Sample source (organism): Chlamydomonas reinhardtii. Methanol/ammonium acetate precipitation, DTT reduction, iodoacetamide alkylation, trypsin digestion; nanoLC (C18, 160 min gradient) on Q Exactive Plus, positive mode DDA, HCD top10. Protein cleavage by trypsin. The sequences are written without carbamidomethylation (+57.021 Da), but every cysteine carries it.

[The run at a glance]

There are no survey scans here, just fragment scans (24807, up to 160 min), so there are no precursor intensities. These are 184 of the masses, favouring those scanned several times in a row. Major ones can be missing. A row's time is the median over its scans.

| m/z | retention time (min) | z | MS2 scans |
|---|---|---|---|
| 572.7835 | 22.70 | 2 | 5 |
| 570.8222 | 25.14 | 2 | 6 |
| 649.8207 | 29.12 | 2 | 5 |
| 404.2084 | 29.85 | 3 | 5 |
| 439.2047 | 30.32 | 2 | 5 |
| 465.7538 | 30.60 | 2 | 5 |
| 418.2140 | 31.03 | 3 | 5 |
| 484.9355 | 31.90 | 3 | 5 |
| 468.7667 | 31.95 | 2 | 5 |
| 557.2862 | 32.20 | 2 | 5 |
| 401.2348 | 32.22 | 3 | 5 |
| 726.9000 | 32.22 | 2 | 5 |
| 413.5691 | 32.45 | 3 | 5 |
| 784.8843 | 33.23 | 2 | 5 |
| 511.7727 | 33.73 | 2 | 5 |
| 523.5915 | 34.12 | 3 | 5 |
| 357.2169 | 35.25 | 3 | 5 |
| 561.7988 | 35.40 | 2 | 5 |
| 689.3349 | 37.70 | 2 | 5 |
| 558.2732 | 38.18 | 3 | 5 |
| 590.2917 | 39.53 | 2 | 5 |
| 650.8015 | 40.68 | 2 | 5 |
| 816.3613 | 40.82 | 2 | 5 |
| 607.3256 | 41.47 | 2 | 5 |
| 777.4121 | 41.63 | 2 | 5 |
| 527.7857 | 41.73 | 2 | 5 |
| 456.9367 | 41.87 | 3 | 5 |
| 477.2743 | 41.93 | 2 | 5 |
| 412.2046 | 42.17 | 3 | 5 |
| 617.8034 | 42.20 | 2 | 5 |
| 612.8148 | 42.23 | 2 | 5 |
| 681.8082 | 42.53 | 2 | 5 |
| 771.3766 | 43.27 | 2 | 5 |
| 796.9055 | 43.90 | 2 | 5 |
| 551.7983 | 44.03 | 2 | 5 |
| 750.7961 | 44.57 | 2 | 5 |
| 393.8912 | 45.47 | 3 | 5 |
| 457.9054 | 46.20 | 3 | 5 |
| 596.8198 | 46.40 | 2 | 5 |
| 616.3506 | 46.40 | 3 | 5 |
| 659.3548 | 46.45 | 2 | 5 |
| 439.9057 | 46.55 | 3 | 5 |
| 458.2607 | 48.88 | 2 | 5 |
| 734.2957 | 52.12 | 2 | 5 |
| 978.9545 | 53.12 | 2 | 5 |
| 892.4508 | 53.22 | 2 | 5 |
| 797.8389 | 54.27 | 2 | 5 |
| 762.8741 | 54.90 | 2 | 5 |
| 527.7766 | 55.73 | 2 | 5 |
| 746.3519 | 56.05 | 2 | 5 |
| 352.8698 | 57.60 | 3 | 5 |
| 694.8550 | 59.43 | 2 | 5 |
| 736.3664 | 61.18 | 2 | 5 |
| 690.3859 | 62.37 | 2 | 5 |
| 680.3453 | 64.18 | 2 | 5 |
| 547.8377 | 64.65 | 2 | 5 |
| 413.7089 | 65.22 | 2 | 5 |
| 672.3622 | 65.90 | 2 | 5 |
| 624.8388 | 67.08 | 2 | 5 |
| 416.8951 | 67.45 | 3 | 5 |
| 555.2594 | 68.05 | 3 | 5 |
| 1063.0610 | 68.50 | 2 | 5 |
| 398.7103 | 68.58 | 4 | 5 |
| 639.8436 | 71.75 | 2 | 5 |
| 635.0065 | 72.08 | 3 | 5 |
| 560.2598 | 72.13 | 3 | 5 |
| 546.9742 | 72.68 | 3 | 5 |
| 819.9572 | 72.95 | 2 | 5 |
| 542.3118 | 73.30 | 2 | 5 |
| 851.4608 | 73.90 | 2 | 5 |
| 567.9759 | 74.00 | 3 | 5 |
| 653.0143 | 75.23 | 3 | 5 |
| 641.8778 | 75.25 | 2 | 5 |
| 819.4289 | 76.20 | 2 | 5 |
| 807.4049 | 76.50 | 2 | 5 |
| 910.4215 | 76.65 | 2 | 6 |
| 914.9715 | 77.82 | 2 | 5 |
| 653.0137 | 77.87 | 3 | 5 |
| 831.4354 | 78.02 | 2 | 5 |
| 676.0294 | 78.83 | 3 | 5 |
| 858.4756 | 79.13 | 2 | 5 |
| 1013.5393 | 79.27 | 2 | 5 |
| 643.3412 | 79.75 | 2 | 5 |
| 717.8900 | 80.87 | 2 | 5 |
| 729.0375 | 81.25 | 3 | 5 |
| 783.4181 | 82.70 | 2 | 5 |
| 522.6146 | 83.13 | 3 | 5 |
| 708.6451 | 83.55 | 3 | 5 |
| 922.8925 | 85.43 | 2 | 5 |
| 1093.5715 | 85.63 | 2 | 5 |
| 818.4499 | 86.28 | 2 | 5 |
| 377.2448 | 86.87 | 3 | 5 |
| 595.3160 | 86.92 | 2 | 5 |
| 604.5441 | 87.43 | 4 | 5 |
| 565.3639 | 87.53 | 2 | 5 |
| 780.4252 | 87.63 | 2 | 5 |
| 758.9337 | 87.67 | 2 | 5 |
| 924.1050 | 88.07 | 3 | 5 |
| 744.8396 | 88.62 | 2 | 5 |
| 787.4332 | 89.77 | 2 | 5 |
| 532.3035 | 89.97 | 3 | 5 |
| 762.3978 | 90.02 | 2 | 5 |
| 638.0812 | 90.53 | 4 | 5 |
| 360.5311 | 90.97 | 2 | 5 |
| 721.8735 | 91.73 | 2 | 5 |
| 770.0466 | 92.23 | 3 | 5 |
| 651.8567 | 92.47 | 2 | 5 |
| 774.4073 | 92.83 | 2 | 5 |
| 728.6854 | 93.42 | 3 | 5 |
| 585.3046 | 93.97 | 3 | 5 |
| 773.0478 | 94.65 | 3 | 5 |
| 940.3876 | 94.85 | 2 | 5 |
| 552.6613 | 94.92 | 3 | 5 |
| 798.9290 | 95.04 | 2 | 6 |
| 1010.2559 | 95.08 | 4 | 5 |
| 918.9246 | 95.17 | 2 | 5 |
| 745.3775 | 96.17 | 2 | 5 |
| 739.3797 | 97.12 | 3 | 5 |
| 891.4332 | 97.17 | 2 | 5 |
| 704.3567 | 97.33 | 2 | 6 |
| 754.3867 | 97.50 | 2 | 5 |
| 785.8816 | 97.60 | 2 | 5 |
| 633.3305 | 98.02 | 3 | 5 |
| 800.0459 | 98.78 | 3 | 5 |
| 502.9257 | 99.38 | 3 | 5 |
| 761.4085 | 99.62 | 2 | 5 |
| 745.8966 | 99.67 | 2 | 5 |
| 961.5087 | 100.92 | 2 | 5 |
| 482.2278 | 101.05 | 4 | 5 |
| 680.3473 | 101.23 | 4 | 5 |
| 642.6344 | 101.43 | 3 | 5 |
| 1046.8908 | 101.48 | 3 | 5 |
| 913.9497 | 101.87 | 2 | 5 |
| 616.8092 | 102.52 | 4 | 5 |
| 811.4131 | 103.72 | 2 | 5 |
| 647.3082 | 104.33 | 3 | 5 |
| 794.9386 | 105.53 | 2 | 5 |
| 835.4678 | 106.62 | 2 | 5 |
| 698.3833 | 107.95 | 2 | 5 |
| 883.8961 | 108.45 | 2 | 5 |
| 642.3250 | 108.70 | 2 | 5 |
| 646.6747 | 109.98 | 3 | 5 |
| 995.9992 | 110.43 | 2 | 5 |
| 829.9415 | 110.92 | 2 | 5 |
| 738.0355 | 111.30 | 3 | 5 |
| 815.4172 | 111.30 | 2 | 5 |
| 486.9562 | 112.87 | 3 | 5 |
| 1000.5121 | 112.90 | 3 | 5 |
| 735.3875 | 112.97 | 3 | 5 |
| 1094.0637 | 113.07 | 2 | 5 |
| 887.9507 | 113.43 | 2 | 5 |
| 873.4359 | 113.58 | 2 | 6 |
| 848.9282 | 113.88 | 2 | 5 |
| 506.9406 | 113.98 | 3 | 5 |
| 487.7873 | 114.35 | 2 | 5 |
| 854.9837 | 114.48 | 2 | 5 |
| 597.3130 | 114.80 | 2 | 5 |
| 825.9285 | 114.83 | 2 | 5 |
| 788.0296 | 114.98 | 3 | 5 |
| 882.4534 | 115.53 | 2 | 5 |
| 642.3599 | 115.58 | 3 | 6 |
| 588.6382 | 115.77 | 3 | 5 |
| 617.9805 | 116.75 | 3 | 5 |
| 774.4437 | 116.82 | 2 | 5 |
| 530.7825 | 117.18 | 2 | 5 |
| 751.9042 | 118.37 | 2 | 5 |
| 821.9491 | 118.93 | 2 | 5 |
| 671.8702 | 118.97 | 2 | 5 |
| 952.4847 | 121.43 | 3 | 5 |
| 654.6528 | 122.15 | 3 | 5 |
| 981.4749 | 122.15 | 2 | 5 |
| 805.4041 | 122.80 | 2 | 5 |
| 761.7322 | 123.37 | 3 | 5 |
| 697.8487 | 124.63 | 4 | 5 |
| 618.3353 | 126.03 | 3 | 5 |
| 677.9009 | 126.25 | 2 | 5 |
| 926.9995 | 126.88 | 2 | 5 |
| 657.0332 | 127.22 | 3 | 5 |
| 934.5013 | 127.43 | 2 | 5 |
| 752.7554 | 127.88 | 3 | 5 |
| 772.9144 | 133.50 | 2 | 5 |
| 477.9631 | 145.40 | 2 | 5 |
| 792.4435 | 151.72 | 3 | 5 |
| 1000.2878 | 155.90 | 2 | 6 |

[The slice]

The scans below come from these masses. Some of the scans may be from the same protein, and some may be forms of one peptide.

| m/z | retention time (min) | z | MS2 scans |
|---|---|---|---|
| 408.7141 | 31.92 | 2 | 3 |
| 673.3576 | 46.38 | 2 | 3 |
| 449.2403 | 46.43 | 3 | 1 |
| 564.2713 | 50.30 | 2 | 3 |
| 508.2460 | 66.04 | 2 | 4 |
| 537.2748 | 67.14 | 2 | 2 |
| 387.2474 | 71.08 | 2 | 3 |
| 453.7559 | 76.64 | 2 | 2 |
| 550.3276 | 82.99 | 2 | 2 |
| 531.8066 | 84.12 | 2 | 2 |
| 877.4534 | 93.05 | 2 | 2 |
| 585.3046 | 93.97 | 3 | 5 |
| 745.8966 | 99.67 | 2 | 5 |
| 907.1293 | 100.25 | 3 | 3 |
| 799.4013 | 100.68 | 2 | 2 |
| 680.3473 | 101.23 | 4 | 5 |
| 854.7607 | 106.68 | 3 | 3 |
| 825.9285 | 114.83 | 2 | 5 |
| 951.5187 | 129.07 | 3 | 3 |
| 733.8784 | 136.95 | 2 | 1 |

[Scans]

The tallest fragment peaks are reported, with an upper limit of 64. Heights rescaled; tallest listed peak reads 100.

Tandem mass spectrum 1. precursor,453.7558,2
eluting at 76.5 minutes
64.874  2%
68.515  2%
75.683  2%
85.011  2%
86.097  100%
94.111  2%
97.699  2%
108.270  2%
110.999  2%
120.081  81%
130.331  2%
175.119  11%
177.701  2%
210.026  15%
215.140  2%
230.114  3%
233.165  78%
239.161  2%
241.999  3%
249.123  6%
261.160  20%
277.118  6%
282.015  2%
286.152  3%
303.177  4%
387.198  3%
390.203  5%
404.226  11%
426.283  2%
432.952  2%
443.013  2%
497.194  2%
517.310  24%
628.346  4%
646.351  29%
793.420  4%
Peak identities:
175.119 → y1 +R
303.177 → y2 +Q
404.226 → y3 +T
517.310 → y4 +L
646.351 → y5 +E
793.420 → y6 +F
261.160 → b2 +LF
390.203 → b3 +E
286.152 → y2-NH3
387.198 → y3-NH3
628.346 → y5-H2O
233.165 → a2
215.140 → int(LT)
230.114 → int(TQ)
249.123 → int(FE-CO)
277.118 → int(FE)
86.097 → immonium L/I
120.081 → immonium F
Leading candidate: LFELTQR
Est. probability: 99%
Source protein: Uncharacterized protein (CHLRE_03g145867v5, A0A2K3DVD3)

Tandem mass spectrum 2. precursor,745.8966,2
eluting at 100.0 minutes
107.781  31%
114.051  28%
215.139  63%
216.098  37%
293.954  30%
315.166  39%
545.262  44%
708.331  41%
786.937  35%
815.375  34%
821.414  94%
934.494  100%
Peak identities:
545.262 → y5
708.331 → y6 +Y
821.414 → y7 +L
934.494 → y8 +I
215.139 → a2
216.098 → int(TN)
315.166 → int(TNV)
Leading candidate: EITNVILYGSPER
Est. probability: 90%
Source protein: Uncharacterized protein (CHLRE_03g145867v5, A0A2K3DVD3)

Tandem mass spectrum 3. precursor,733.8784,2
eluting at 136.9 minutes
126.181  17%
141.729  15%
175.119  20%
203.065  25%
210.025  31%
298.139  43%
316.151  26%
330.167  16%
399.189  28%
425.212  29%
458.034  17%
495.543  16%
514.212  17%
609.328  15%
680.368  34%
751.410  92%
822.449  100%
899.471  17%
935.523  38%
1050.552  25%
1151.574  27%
Peak identities:
175.119 → y1 +R
425.212 → y3 +SY
609.328 → y5 +AL
680.368 → y6 +A
751.410 → y7 +A
822.449 → y8 +A
935.523 → y9 +L
1050.552 → y10 +D
203.065 → b2 +DS
316.151 → b3 +L
298.139 → b3-H2O
399.189 → b4-H2O
514.212 → b5-H2O
330.167 → int(LTD)
Leading candidate: DSLTDLAAAALSYR
Est. probability: 99%
Source protein: Uncharacterized protein (CHLRE_03g145867v5, A0A2K3DVD3)

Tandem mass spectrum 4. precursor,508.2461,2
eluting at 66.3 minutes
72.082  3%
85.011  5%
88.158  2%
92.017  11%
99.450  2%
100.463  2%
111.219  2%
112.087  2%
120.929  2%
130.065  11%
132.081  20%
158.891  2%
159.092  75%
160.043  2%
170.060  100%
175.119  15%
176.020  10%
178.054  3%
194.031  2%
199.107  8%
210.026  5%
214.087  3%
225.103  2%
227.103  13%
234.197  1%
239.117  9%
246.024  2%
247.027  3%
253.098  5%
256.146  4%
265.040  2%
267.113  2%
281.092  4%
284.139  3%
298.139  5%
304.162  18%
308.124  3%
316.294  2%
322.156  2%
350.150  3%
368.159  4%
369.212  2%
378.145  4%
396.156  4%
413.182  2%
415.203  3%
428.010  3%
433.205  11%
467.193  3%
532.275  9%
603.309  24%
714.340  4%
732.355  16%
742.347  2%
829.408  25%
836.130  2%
Peak identities:
175.119 → y1 +R
304.162 → y2 +E
433.205 → y3 +E
532.275 → y4 +V
603.309 → y5 +A
732.355 → y6 +E
829.408 → y7 +P
415.203 → y7²⁺
284.139 → b2 +WP
413.182 → b3 +E
714.340 → y6-H2O
256.146 → a2
199.107 → int(PE-CO)
227.103 → int(PE)
298.139 → int(PEA)
72.082 → immonium V
112.087 → immonium R-NH3
159.092 → immonium W
Leading candidate: WPEAVEER
Est. probability: 99%
Source protein: Uncharacterized protein (CHLRE_03g145867v5, A0A2K3DVD3)

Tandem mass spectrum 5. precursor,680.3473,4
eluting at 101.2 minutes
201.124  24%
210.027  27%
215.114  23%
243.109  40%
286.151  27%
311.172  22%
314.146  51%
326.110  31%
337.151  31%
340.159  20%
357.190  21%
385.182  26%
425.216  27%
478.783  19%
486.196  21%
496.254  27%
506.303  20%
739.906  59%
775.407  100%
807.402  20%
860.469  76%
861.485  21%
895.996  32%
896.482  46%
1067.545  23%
Peak identities:
478.783 → y9²⁺
739.906 → y14²⁺
775.407 → y15²⁺ +A
860.469 → y17²⁺ +GL
895.996 → y18²⁺ +A
1067.545 → y23²⁺
201.124 → b2 +SL
425.216 → b6-H2O
496.254 → b7-H2O
243.109 → int(GGGA)
Leading candidate: SLGGGAAAGGGGDAGLAAAQHDAVAAAELRR
Est. probability: 60%
Source protein: Uncharacterized protein (CHLRE_03g145867v5, A0A2K3DVD3), if the peptide is right

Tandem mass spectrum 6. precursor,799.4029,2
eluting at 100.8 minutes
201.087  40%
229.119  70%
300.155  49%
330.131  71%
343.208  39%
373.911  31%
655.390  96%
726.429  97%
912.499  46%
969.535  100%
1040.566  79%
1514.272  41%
Peak identities:
343.208 → y3 +APR
655.390 → y7
726.429 → y8 +A
912.499 → y9 +W
969.535 → y10 +G
1040.566 → y11 +A
229.119 → b2 +VE
300.155 → b3 +A
201.087 → int(EA)
330.131 → int(EAE)
Leading candidate: VEAEEAGWAGALAAPR
Est. probability: 99%
Source protein: Uncharacterized protein (CHLRE_03g145867v5, A0A2K3DVD3)

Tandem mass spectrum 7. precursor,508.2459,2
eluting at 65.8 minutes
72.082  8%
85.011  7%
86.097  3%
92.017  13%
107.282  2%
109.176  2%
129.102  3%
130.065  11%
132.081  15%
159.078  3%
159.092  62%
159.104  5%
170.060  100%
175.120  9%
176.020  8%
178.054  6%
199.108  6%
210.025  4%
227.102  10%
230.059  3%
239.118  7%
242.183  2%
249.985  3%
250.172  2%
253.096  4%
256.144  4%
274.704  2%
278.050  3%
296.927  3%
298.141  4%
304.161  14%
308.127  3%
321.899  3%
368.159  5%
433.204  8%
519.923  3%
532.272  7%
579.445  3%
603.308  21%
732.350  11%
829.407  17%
Same precursor as scan 4. Recurring here: scan 4's y1, y2, y3, y4, y5, y6 and y7.
Peak identities:
175.120 → y1 +R
304.161 → y2 +E
433.204 → y3 +E
532.272 → y4 +V
603.308 → y5 +A
732.350 → y6 +E
829.407 → y7 +P
256.144 → a2
298.141 → int(PEA)
72.082 → immonium V
159.092 → immonium W
Leading candidate: WPEAVEER
Est. probability: 99%
Source protein: Uncharacterized protein (CHLRE_03g145867v5, A0A2K3DVD3)

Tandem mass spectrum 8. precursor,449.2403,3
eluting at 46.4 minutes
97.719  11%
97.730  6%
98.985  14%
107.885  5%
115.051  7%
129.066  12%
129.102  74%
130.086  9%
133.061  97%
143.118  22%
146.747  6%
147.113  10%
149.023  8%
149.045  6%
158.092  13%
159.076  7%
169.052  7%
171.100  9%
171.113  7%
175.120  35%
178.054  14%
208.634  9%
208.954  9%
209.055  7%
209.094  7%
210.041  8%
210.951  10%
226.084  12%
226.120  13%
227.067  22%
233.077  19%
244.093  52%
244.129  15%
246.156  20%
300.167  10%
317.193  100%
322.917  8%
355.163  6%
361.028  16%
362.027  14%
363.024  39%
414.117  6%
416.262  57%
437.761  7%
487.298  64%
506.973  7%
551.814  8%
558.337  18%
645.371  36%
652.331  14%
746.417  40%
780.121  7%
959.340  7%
Peak identities:
175.120 → y1 +R
246.156 → y2 +A
317.193 → y3 +A
416.262 → y4 +V
208.634 → y4²⁺
487.298 → y5 +A
558.337 → y6 +A
645.371 → y7 +S
746.417 → y8 +T
437.761 → y9²⁺ +K
551.814 → y11²⁺ +LD
244.093 → b2 +DQ
158.092 → y1-NH3
300.167 → y3-NH3
226.084 → b2-H2O
227.067 → b2-NH3
143.118 → int(AV-CO)
159.076 → int(SA)
171.113 → int(AV)
244.129 → int(DK)
Leading candidate: DQLDKTSAAVAAR
Est. probability: 99%
Source protein: Uncharacterized protein (CHLRE_03g145867v5, A0A2K3DVD3)

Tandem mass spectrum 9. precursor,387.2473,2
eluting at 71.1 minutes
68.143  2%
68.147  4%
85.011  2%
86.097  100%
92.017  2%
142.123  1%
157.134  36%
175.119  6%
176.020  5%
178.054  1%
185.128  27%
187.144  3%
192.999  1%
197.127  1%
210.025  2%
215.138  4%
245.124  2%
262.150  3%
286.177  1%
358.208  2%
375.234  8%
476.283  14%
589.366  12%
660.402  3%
Peak identities:
175.119 → y1 +R
262.150 → y2 +S
375.234 → y3 +L
476.283 → y4 +T
589.366 → y5 +L
660.402 → y6 +A
185.128 → b2 +LA
245.124 → y2-NH3
358.208 → y3-NH3
157.134 → a2
187.144 → int(LT-CO)
197.127 → int(LT-H2O)
215.138 → int(LT)
286.177 → int(ALT)
86.097 → immonium L/I
Leading candidate: LALTLSR
Est. probability: 95%
Source protein: Uncharacterized protein (CHLRE_03g145867v5, A0A2K3DVD3)

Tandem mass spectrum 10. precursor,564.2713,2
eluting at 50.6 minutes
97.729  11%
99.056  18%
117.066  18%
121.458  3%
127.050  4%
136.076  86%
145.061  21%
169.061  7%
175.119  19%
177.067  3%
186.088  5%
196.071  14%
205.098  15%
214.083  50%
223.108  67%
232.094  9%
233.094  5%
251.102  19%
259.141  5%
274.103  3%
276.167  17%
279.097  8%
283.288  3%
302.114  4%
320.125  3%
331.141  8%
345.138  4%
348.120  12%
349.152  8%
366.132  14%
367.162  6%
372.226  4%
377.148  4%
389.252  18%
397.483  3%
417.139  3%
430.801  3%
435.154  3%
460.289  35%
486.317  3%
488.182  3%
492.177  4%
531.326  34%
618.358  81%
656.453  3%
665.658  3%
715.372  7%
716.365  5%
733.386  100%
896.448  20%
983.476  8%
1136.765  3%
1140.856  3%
Peak identities:
175.119 → y1 +R
276.167 → y2 +T
389.252 → y3 +L
460.289 → y4 +A
531.326 → y5 +A
618.358 → y6 +S
733.386 → y7 +D
896.448 → y8 +Y
983.476 → y9 +S
145.061 → b2 +GS
232.094 → b3 +S
259.141 → y2-NH3
372.226 → y3-NH3
715.372 → y7-H2O
716.365 → y7-NH3
127.050 → b2-H2O
214.083 → b3-H2O
377.148 → b4-H2O
492.177 → b5-H2O
117.066 → a2
223.108 → int(SY-CO)
233.094 → int(SY-H2O)
251.102 → int(SY)
274.103 → int(DSA)
279.097 → int(YD)
348.120 → int(SYD-H2O)
366.132 → int(SYD)
136.076 → immonium Y
Leading candidate: GSSYDSAALTR
Est. probability: 99%
Source protein: Uncharacterized protein (CHLRE_03g145867v5, A0A2K3DVD3)

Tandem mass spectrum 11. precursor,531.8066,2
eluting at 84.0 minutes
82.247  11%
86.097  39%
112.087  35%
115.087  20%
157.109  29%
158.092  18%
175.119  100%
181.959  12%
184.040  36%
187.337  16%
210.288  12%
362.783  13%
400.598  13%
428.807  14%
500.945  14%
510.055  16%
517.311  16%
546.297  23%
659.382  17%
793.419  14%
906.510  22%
Compared with scan 1, this peptide measures about 156.10 Da heavier. The peaks in common include that scan's y1, y4 and y6. Shifted by that mass: scan 1's b3 to 546.297 (b4 here).
Peak identities:
175.119 → y1 +R
517.311 → y4 +LTQ
793.419 → y6 +FE
906.510 → y7 +L
546.297 → b4
659.382 → b5 +L
157.109 → y1-H2O
158.092 → y1-NH3
86.097 → immonium L/I
112.087 → immonium R-NH3
Leading candidate: RLFELTQR
Est. probability: 99%
Source protein: Uncharacterized protein (CHLRE_03g145867v5, A0A2K3DVD3)

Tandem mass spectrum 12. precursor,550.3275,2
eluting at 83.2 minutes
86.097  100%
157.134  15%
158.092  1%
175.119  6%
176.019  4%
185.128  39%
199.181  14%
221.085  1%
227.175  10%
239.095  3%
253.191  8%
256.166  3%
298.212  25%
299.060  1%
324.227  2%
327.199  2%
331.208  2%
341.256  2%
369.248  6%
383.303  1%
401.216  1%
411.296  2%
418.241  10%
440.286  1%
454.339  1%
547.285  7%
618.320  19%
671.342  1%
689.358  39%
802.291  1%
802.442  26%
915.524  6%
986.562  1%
Peak identities:
175.119 → y1 +R
331.208 → y3 +GV
418.241 → y4 +S
547.285 → y5 +E
618.320 → y6 +A
689.358 → y7 +A
802.442 → y8 +L
915.524 → y9 +I
986.562 → y10 +A
185.128 → b2 +LA
298.212 → b3 +I
411.296 → b4 +L
158.092 → y1-NH3
401.216 → y4-NH3
671.342 → y7-H2O
157.134 → a2
383.303 → a4
199.181 → int(IL-CO)
227.175 → int(IL)
256.166 → int(LAA)
369.248 → int(AILA)
86.097 → immonium L/I
Leading candidate: LAILAAESGVR
Est. probability: 99%
Source protein: Uncharacterized protein (CHLRE_03g145867v5, A0A2K3DVD3)

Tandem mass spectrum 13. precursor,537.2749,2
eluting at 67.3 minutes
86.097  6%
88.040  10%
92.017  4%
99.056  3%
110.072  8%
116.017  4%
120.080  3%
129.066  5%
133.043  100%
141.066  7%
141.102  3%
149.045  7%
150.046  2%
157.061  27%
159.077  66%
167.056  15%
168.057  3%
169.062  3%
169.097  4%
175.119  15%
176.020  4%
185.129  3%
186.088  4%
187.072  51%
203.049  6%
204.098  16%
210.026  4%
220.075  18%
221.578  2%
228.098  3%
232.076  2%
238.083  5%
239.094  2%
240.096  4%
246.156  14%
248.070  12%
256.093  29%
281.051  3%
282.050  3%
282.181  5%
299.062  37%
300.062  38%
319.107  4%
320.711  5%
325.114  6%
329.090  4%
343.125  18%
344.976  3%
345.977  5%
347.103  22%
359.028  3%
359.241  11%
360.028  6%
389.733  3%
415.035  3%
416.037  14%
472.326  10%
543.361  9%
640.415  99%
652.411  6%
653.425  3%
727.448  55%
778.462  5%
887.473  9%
Peak identities:
175.119 → y1 +R
246.156 → y2 +A
359.241 → y3 +L
472.326 → y4 +L
543.361 → y5 +A
640.415 → y6 +P
320.711 → y6²⁺
727.448 → y7 +S
887.473 → y8 +C
187.072 → b2 +DA
347.103 → b3 +C
169.062 → b2-H2O
329.090 → b3-H2O
88.040 → a1
159.077 → a2
319.107 → a3
141.102 → int(PA-CO)
169.097 → int(PA)
185.129 → int(AL)
220.075 → int(CS-CO)
232.076 → int(AC)
248.070 → int(CS)
282.181 → int(PAL)
86.097 → immonium L/I
133.043 → immonium C(cam)
Leading candidate: DACSPALLAR
Est. probability: 99%
Source protein: Uncharacterized protein (CHLRE_03g145867v5, A0A2K3DVD3)

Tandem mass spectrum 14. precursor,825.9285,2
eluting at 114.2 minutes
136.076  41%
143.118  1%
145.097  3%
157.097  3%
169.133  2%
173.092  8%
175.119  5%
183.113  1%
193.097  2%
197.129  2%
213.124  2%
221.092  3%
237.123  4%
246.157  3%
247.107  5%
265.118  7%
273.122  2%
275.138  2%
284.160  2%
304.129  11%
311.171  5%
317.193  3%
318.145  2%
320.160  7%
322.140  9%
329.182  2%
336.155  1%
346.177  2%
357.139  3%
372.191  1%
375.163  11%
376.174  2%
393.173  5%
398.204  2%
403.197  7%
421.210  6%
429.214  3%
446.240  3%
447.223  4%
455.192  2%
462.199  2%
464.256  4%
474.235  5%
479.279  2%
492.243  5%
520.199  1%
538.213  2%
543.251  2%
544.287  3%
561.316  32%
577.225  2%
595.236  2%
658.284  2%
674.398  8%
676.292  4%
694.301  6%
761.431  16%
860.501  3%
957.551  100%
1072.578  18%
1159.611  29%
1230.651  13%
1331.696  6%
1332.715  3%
Peak identities:
175.119 → y1 +R
246.157 → y2 +A
317.193 → y3 +A
561.316 → y5 +PF
674.398 → y6 +L
761.431 → y7 +S
860.501 → y8 +V
957.551 → y9 +P
479.279 → y9²⁺
1072.578 → y10 +D
1159.611 → y11 +S
1230.651 → y12 +A
1331.696 → y13 +T
157.097 → b2 +VG
320.160 → b3 +Y
421.210 → b4 +T
492.243 → b5 +A
694.301 → b7 +SD
544.287 → y5-NH3
403.197 → b4-H2O
474.235 → b5-H2O
676.292 → b7-H2O
145.097 → int(TA-CO)
169.133 → int(PV-CO)
173.092 → int(TA)
193.097 → int(GY-CO)
197.129 → int(PV)
221.092 → int(GY)
237.123 → int(YT-CO)
247.107 → int(YT-H2O)
265.118 → int(YT)
284.160 → int(PVS)
304.129 → int(GYT-H2O)
318.145 → int(YTA-H2O)
322.140 → int(GYT)
336.155 → int(YTA)
136.076 → immonium Y
Leading candidate: VGYTASDPVSLPFAAR
Est. probability: 99%
Source protein: Uncharacterized protein (CHLRE_03g145867v5, A0A2K3DVD3)

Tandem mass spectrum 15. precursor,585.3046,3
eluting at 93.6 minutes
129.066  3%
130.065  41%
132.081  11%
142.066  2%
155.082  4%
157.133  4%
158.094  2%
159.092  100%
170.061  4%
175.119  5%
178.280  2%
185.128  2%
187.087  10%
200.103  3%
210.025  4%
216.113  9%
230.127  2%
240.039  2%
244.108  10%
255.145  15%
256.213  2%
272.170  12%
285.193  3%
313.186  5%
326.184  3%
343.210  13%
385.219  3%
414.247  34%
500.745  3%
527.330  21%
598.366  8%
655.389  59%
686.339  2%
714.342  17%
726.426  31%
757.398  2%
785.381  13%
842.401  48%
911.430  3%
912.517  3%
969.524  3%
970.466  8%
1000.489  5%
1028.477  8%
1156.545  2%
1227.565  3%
Compared with scan 6, this peptide measures about 156.10 Da heavier. Recurring here: that scan's y3, y7, y8 and y10. Shifted by that mass: that scan's b2 to 385.219 (b3 here).
Peak identities:
175.119 → y1 +R
272.170 → y2 +P
343.210 → y3 +A
414.247 → y4 +A
527.330 → y5 +L
598.366 → y6 +A
655.389 → y7 +G
726.426 → y8 +A
969.524 → y10 +GW
385.219 → b3 +RVE
714.342 → b6 +AEE
785.381 → b7 +A
842.401 → b8 +G
1028.477 → b9 +W
1156.545 → b11 +AG
1227.565 → b12 +A
158.094 → y1-NH3
255.145 → y2-NH3
326.184 → y3-NH3
1000.489 → a9
129.066 → int(AG)
157.133 → int(AL-CO)
185.128 → int(AL)
200.103 → int(AGA)
216.113 → int(GW-CO)
244.108 → int(GW)
313.186 → int(AGAL)
159.092 → immonium W
Leading candidate: RVEAEEAGWAGALAAPR
Est. probability: 99%
Source protein: Uncharacterized protein (CHLRE_03g145867v5, A0A2K3DVD3)

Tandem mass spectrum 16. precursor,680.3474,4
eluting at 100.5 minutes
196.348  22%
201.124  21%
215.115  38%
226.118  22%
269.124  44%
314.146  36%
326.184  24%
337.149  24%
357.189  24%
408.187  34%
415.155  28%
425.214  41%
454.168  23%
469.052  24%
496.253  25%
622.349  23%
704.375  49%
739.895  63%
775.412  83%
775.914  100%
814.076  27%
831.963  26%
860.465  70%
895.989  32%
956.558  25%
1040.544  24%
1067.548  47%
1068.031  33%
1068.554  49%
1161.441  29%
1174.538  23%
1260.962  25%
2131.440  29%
Peak identities:
956.558 → y9
704.375 → y13²⁺
739.895 → y14²⁺ +A
775.412 → y15²⁺ +A
831.963 → y16²⁺ +L
860.465 → y17²⁺ +G
895.989 → y18²⁺ +A
1067.548 → y23²⁺
201.124 → b2 +SL
425.214 → b6-H2O
496.253 → b7-H2O
775.914 → y15²⁺ M+1
Leading candidate: SLGGGAAAGGGGDAGLAAAQHDAVAAAELRR
Est. probability: 90%
Source protein: Uncharacterized protein (CHLRE_03g145867v5, A0A2K3DVD3)

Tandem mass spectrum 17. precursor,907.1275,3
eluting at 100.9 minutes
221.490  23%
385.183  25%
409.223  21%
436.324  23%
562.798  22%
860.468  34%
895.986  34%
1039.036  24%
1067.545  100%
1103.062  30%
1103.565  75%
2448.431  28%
Peak identities:
860.468 → y17²⁺
895.986 → y18²⁺ +A
1039.036 → y22²⁺
1067.545 → y23²⁺ +G
1103.062 → y24²⁺ +A
1103.565 → y24²⁺ M+1
Leading candidate: SLGGGAAAGGGGDAGLAAAQHDAVAAAELRR as its M+1 isotope
Est. probability: 60%
Source protein: Uncharacterized protein (CHLRE_03g145867v5, A0A2K3DVD3), if the peptide is right

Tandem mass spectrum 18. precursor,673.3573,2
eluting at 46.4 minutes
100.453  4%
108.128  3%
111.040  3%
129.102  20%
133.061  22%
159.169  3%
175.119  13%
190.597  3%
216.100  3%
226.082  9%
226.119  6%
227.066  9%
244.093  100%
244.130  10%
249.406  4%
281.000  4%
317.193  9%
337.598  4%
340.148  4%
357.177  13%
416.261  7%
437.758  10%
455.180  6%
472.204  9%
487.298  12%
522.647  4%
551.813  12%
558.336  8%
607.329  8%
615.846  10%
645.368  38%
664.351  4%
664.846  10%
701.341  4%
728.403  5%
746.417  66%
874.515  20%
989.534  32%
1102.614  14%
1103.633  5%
Same neutral mass as scan 8, at another charge and at about the same time. The peaks in common include scan 8's y3, y4, y5, y6, y7, y8, y9²⁺ and y11²⁺.
Peak identities:
175.119 → y1 +R
317.193 → y3 +AA
416.261 → y4 +V
487.298 → y5 +A
558.336 → y6 +A
645.368 → y7 +S
746.417 → y8 +T
874.515 → y9 +K
437.758 → y9²⁺
989.534 → y10 +D
1102.614 → y11 +L
551.813 → y11²⁺
615.846 → y12²⁺ +Q
244.093 → b2 +DQ
357.177 → b3 +L
472.204 → b4 +D
701.341 → b6 +KT
728.403 → y8-H2O
607.329 → y12-NH3²⁺
226.082 → b2-H2O
227.066 → b2-NH3
340.148 → b3-NH3
455.180 → b4-NH3
216.100 → a2
664.351 → p-H2O²⁺
664.846 → p-NH3²⁺
244.130 → int(DK)
Leading candidate: DQLDKTSAAVAAR
Est. probability: 99%
Source protein: Uncharacterized protein (CHLRE_03g145867v5, A0A2K3DVD3)

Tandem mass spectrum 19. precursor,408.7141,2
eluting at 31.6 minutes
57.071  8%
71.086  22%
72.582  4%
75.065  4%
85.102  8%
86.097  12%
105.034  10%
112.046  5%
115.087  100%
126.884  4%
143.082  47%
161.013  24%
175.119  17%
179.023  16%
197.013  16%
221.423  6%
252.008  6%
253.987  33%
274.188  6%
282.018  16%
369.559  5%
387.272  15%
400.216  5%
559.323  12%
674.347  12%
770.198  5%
Peak identities:
175.119 → y1 +R
274.188 → y2 +V
387.272 → y3 +L
559.323 → y5 +GD
674.347 → y6 +D
143.082 → b2 +AA
115.087 → a2
86.097 → immonium L/I
Leading candidate: AADGDLVR
Est. probability: 99%
Source protein: Uncharacterized protein (CHLRE_03g145867v5, A0A2K3DVD3)

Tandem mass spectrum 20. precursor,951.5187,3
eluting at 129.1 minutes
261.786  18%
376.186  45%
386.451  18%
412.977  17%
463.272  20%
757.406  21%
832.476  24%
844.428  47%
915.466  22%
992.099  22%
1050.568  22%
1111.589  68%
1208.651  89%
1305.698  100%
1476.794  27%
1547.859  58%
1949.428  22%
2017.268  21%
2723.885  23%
Peak identities:
757.406 → y9
844.428 → y10 +S
915.466 → y11 +A
1111.589 → y13 +PV
1208.651 → y14 +P
1305.698 → y15 +P
376.186 → b3 +LFD
1547.859 → b15
Leading candidate: LFDLINPHVATLAAAPPPVASGSGAAAAPR
Est. probability: 90%
Source protein: Uncharacterized protein (CHLRE_03g145867v5, A0A2K3DVD3)

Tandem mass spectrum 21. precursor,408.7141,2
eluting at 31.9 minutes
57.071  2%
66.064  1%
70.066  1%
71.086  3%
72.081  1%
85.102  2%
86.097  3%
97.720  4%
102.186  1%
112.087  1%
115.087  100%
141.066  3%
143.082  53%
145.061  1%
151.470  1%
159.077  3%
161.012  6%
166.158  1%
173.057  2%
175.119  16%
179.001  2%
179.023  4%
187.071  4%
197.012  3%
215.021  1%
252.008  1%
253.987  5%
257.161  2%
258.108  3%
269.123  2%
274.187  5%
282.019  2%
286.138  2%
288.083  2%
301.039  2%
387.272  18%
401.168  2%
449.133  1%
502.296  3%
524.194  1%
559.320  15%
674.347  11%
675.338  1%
The same precursor as scan 19 and at about the same time. Shared peaks include scan 19's b2, y1, y2, y3, y5 and y6.
Peak identities:
175.119 → y1 +R
274.187 → y2 +V
387.272 → y3 +L
502.296 → y4 +D
559.320 → y5 +G
674.347 → y6 +D
143.082 → b2 +AA
258.108 → b3 +D
257.161 → y2-NH3
115.087 → a2
145.061 → int(DG-CO)
159.077 → int(AD-CO)
173.057 → int(DG)
187.071 → int(AD)
286.138 → int(GDL)
288.083 → int(DGD)
401.168 → int(DGDL)
72.081 → immonium V
86.097 → immonium L/I
112.087 → immonium R-NH3
Leading candidate: AADGDLVR
Est. probability: 99%
Source protein: Uncharacterized protein (CHLRE_03g145867v5, A0A2K3DVD3)

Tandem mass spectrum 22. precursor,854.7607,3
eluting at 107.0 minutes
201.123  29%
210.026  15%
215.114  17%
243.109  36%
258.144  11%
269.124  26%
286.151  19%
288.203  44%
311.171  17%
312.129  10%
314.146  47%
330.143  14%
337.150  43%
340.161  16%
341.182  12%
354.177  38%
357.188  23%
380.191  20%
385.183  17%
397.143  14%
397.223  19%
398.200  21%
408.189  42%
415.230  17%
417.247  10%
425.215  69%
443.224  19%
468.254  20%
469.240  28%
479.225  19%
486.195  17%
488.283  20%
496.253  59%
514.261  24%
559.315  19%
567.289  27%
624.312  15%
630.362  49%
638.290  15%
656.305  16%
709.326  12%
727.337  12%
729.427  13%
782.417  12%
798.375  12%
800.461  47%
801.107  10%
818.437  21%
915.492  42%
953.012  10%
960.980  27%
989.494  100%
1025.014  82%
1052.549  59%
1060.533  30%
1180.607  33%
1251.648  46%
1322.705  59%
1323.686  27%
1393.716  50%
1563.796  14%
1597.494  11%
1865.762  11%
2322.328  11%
Relative to scan 16, this peptide measures about 156.10 Da lighter. Shared peaks include scan 16's b2. Shifted by that mass, divided by the ion's charge: scan 16's y9 to 800.461 (y8 here), y17²⁺ to 782.417 (y16²⁺ here), y23²⁺ to 989.494 (y22²⁺ here).
Peak identities:
288.203 → y2 +LR
417.247 → y3 +E
488.283 → y4 +A
559.315 → y5 +A
630.362 → y6 +A
729.427 → y7 +V
800.461 → y8 +A
915.492 → y9 +D
1052.549 → y10 +H
1180.607 → y11 +Q
1251.648 → y12 +A
1393.716 → y14 +AA
782.417 → y16²⁺ +GL
960.980 → y21²⁺
989.494 → y22²⁺ +G
1025.014 → y23²⁺ +A
1060.533 → y24²⁺ +A
201.123 → b2 +SL
258.144 → b3 +G
443.224 → b6 +GGA
514.261 → b7 +A
354.177 → b5-H2O
425.215 → b6-H2O
496.253 → b7-H2O
567.289 → b8-H2O
624.312 → b9-H2O
415.230 → a6
243.109 → int(GGGA)
Leading candidate: SLGGGAAAGGGGDAGLAAAQHDAVAAAELR
Est. probability: 99%
Source protein: Uncharacterized protein (CHLRE_03g145867v5, A0A2K3DVD3)

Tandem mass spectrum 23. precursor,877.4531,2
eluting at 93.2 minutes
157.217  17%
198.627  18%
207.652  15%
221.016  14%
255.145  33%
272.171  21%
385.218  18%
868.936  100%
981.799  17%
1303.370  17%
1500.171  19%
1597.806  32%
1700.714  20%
Peak identities:
272.171 → y2 +PR
1597.806 → y16
385.218 → b3 +RVE
255.145 → y2-NH3
868.936 → p-NH3²⁺
Leading candidate: RVEAEEAGWAGALAAPR
Est. probability: 60%
Source protein: Uncharacterized protein (CHLRE_03g145867v5, A0A2K3DVD3), if the peptide is right

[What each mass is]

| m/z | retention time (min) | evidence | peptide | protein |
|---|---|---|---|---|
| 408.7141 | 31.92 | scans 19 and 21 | AADGDLVR | Uncharacterized protein (A0A2K3DVD3) |
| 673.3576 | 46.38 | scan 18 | DQLDKTSAAVAAR | Uncharacterized protein (A0A2K3DVD3) |
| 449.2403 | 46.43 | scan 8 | DQLDKTSAAVAAR | Uncharacterized protein (A0A2K3DVD3) |
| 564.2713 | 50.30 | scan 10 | GSSYDSAALTR | Uncharacterized protein (A0A2K3DVD3) |
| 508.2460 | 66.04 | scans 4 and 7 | WPEAVEER | Uncharacterized protein (A0A2K3DVD3) |
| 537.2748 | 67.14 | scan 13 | DACSPALLAR | Uncharacterized protein (A0A2K3DVD3) |
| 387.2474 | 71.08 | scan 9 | LALTLSR | Uncharacterized protein (A0A2K3DVD3) |
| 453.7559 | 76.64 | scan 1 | LFELTQR | Uncharacterized protein (A0A2K3DVD3) |
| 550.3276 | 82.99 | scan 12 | LAILAAESGVR | Uncharacterized protein (A0A2K3DVD3) |
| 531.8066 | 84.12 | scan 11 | RLFELTQR | Uncharacterized protein (A0A2K3DVD3) |
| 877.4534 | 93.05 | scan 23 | RVEAEEAGWAGALAAPR (uncertain) | Uncharacterized protein (A0A2K3DVD3), if the peptide is right |
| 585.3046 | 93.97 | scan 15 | RVEAEEAGWAGALAAPR | Uncharacterized protein (A0A2K3DVD3) |
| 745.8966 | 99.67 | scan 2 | EITNVILYGSPER | Uncharacterized protein (A0A2K3DVD3) |
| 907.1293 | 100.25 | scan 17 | SLGGGAAAGGGGDAGLAAAQHDAVAAAELRR as its M+1 isotope (uncertain) | Uncharacterized protein (A0A2K3DVD3), if the peptide is right |
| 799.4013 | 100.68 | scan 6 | VEAEEAGWAGALAAPR | Uncharacterized protein (A0A2K3DVD3) |
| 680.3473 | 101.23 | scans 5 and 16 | SLGGGAAAGGGGDAGLAAAQHDAVAAAELRR | Uncharacterized protein (A0A2K3DVD3) |
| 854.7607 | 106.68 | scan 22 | SLGGGAAAGGGGDAGLAAAQHDAVAAAELR | Uncharacterized protein (A0A2K3DVD3) |
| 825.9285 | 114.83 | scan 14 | VGYTASDPVSLPFAAR | Uncharacterized protein (A0A2K3DVD3) |
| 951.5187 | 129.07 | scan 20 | LFDLINPHVATLAAAPPPVASGSGAAAAPR | Uncharacterized protein (A0A2K3DVD3) |
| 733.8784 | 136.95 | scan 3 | DSLTDLAAAALSYR | Uncharacterized protein (A0A2K3DVD3) |

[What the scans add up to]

- Scans 1, 2, 3, 4, 6, 7, 8, 9, 10, 11, 12, 13, 14, 15, 16, 18, 19, 20, 21 and 22: 17 peptides of Uncharacterized protein (CHLRE_03g145867v5, A0A2K3DVD3). These scans cover residues 494-504, 595-632, 640-712, 720-732, 735-781 and 793-807 of its 876 residues. Scans 5, 17 and 23 may belong here too.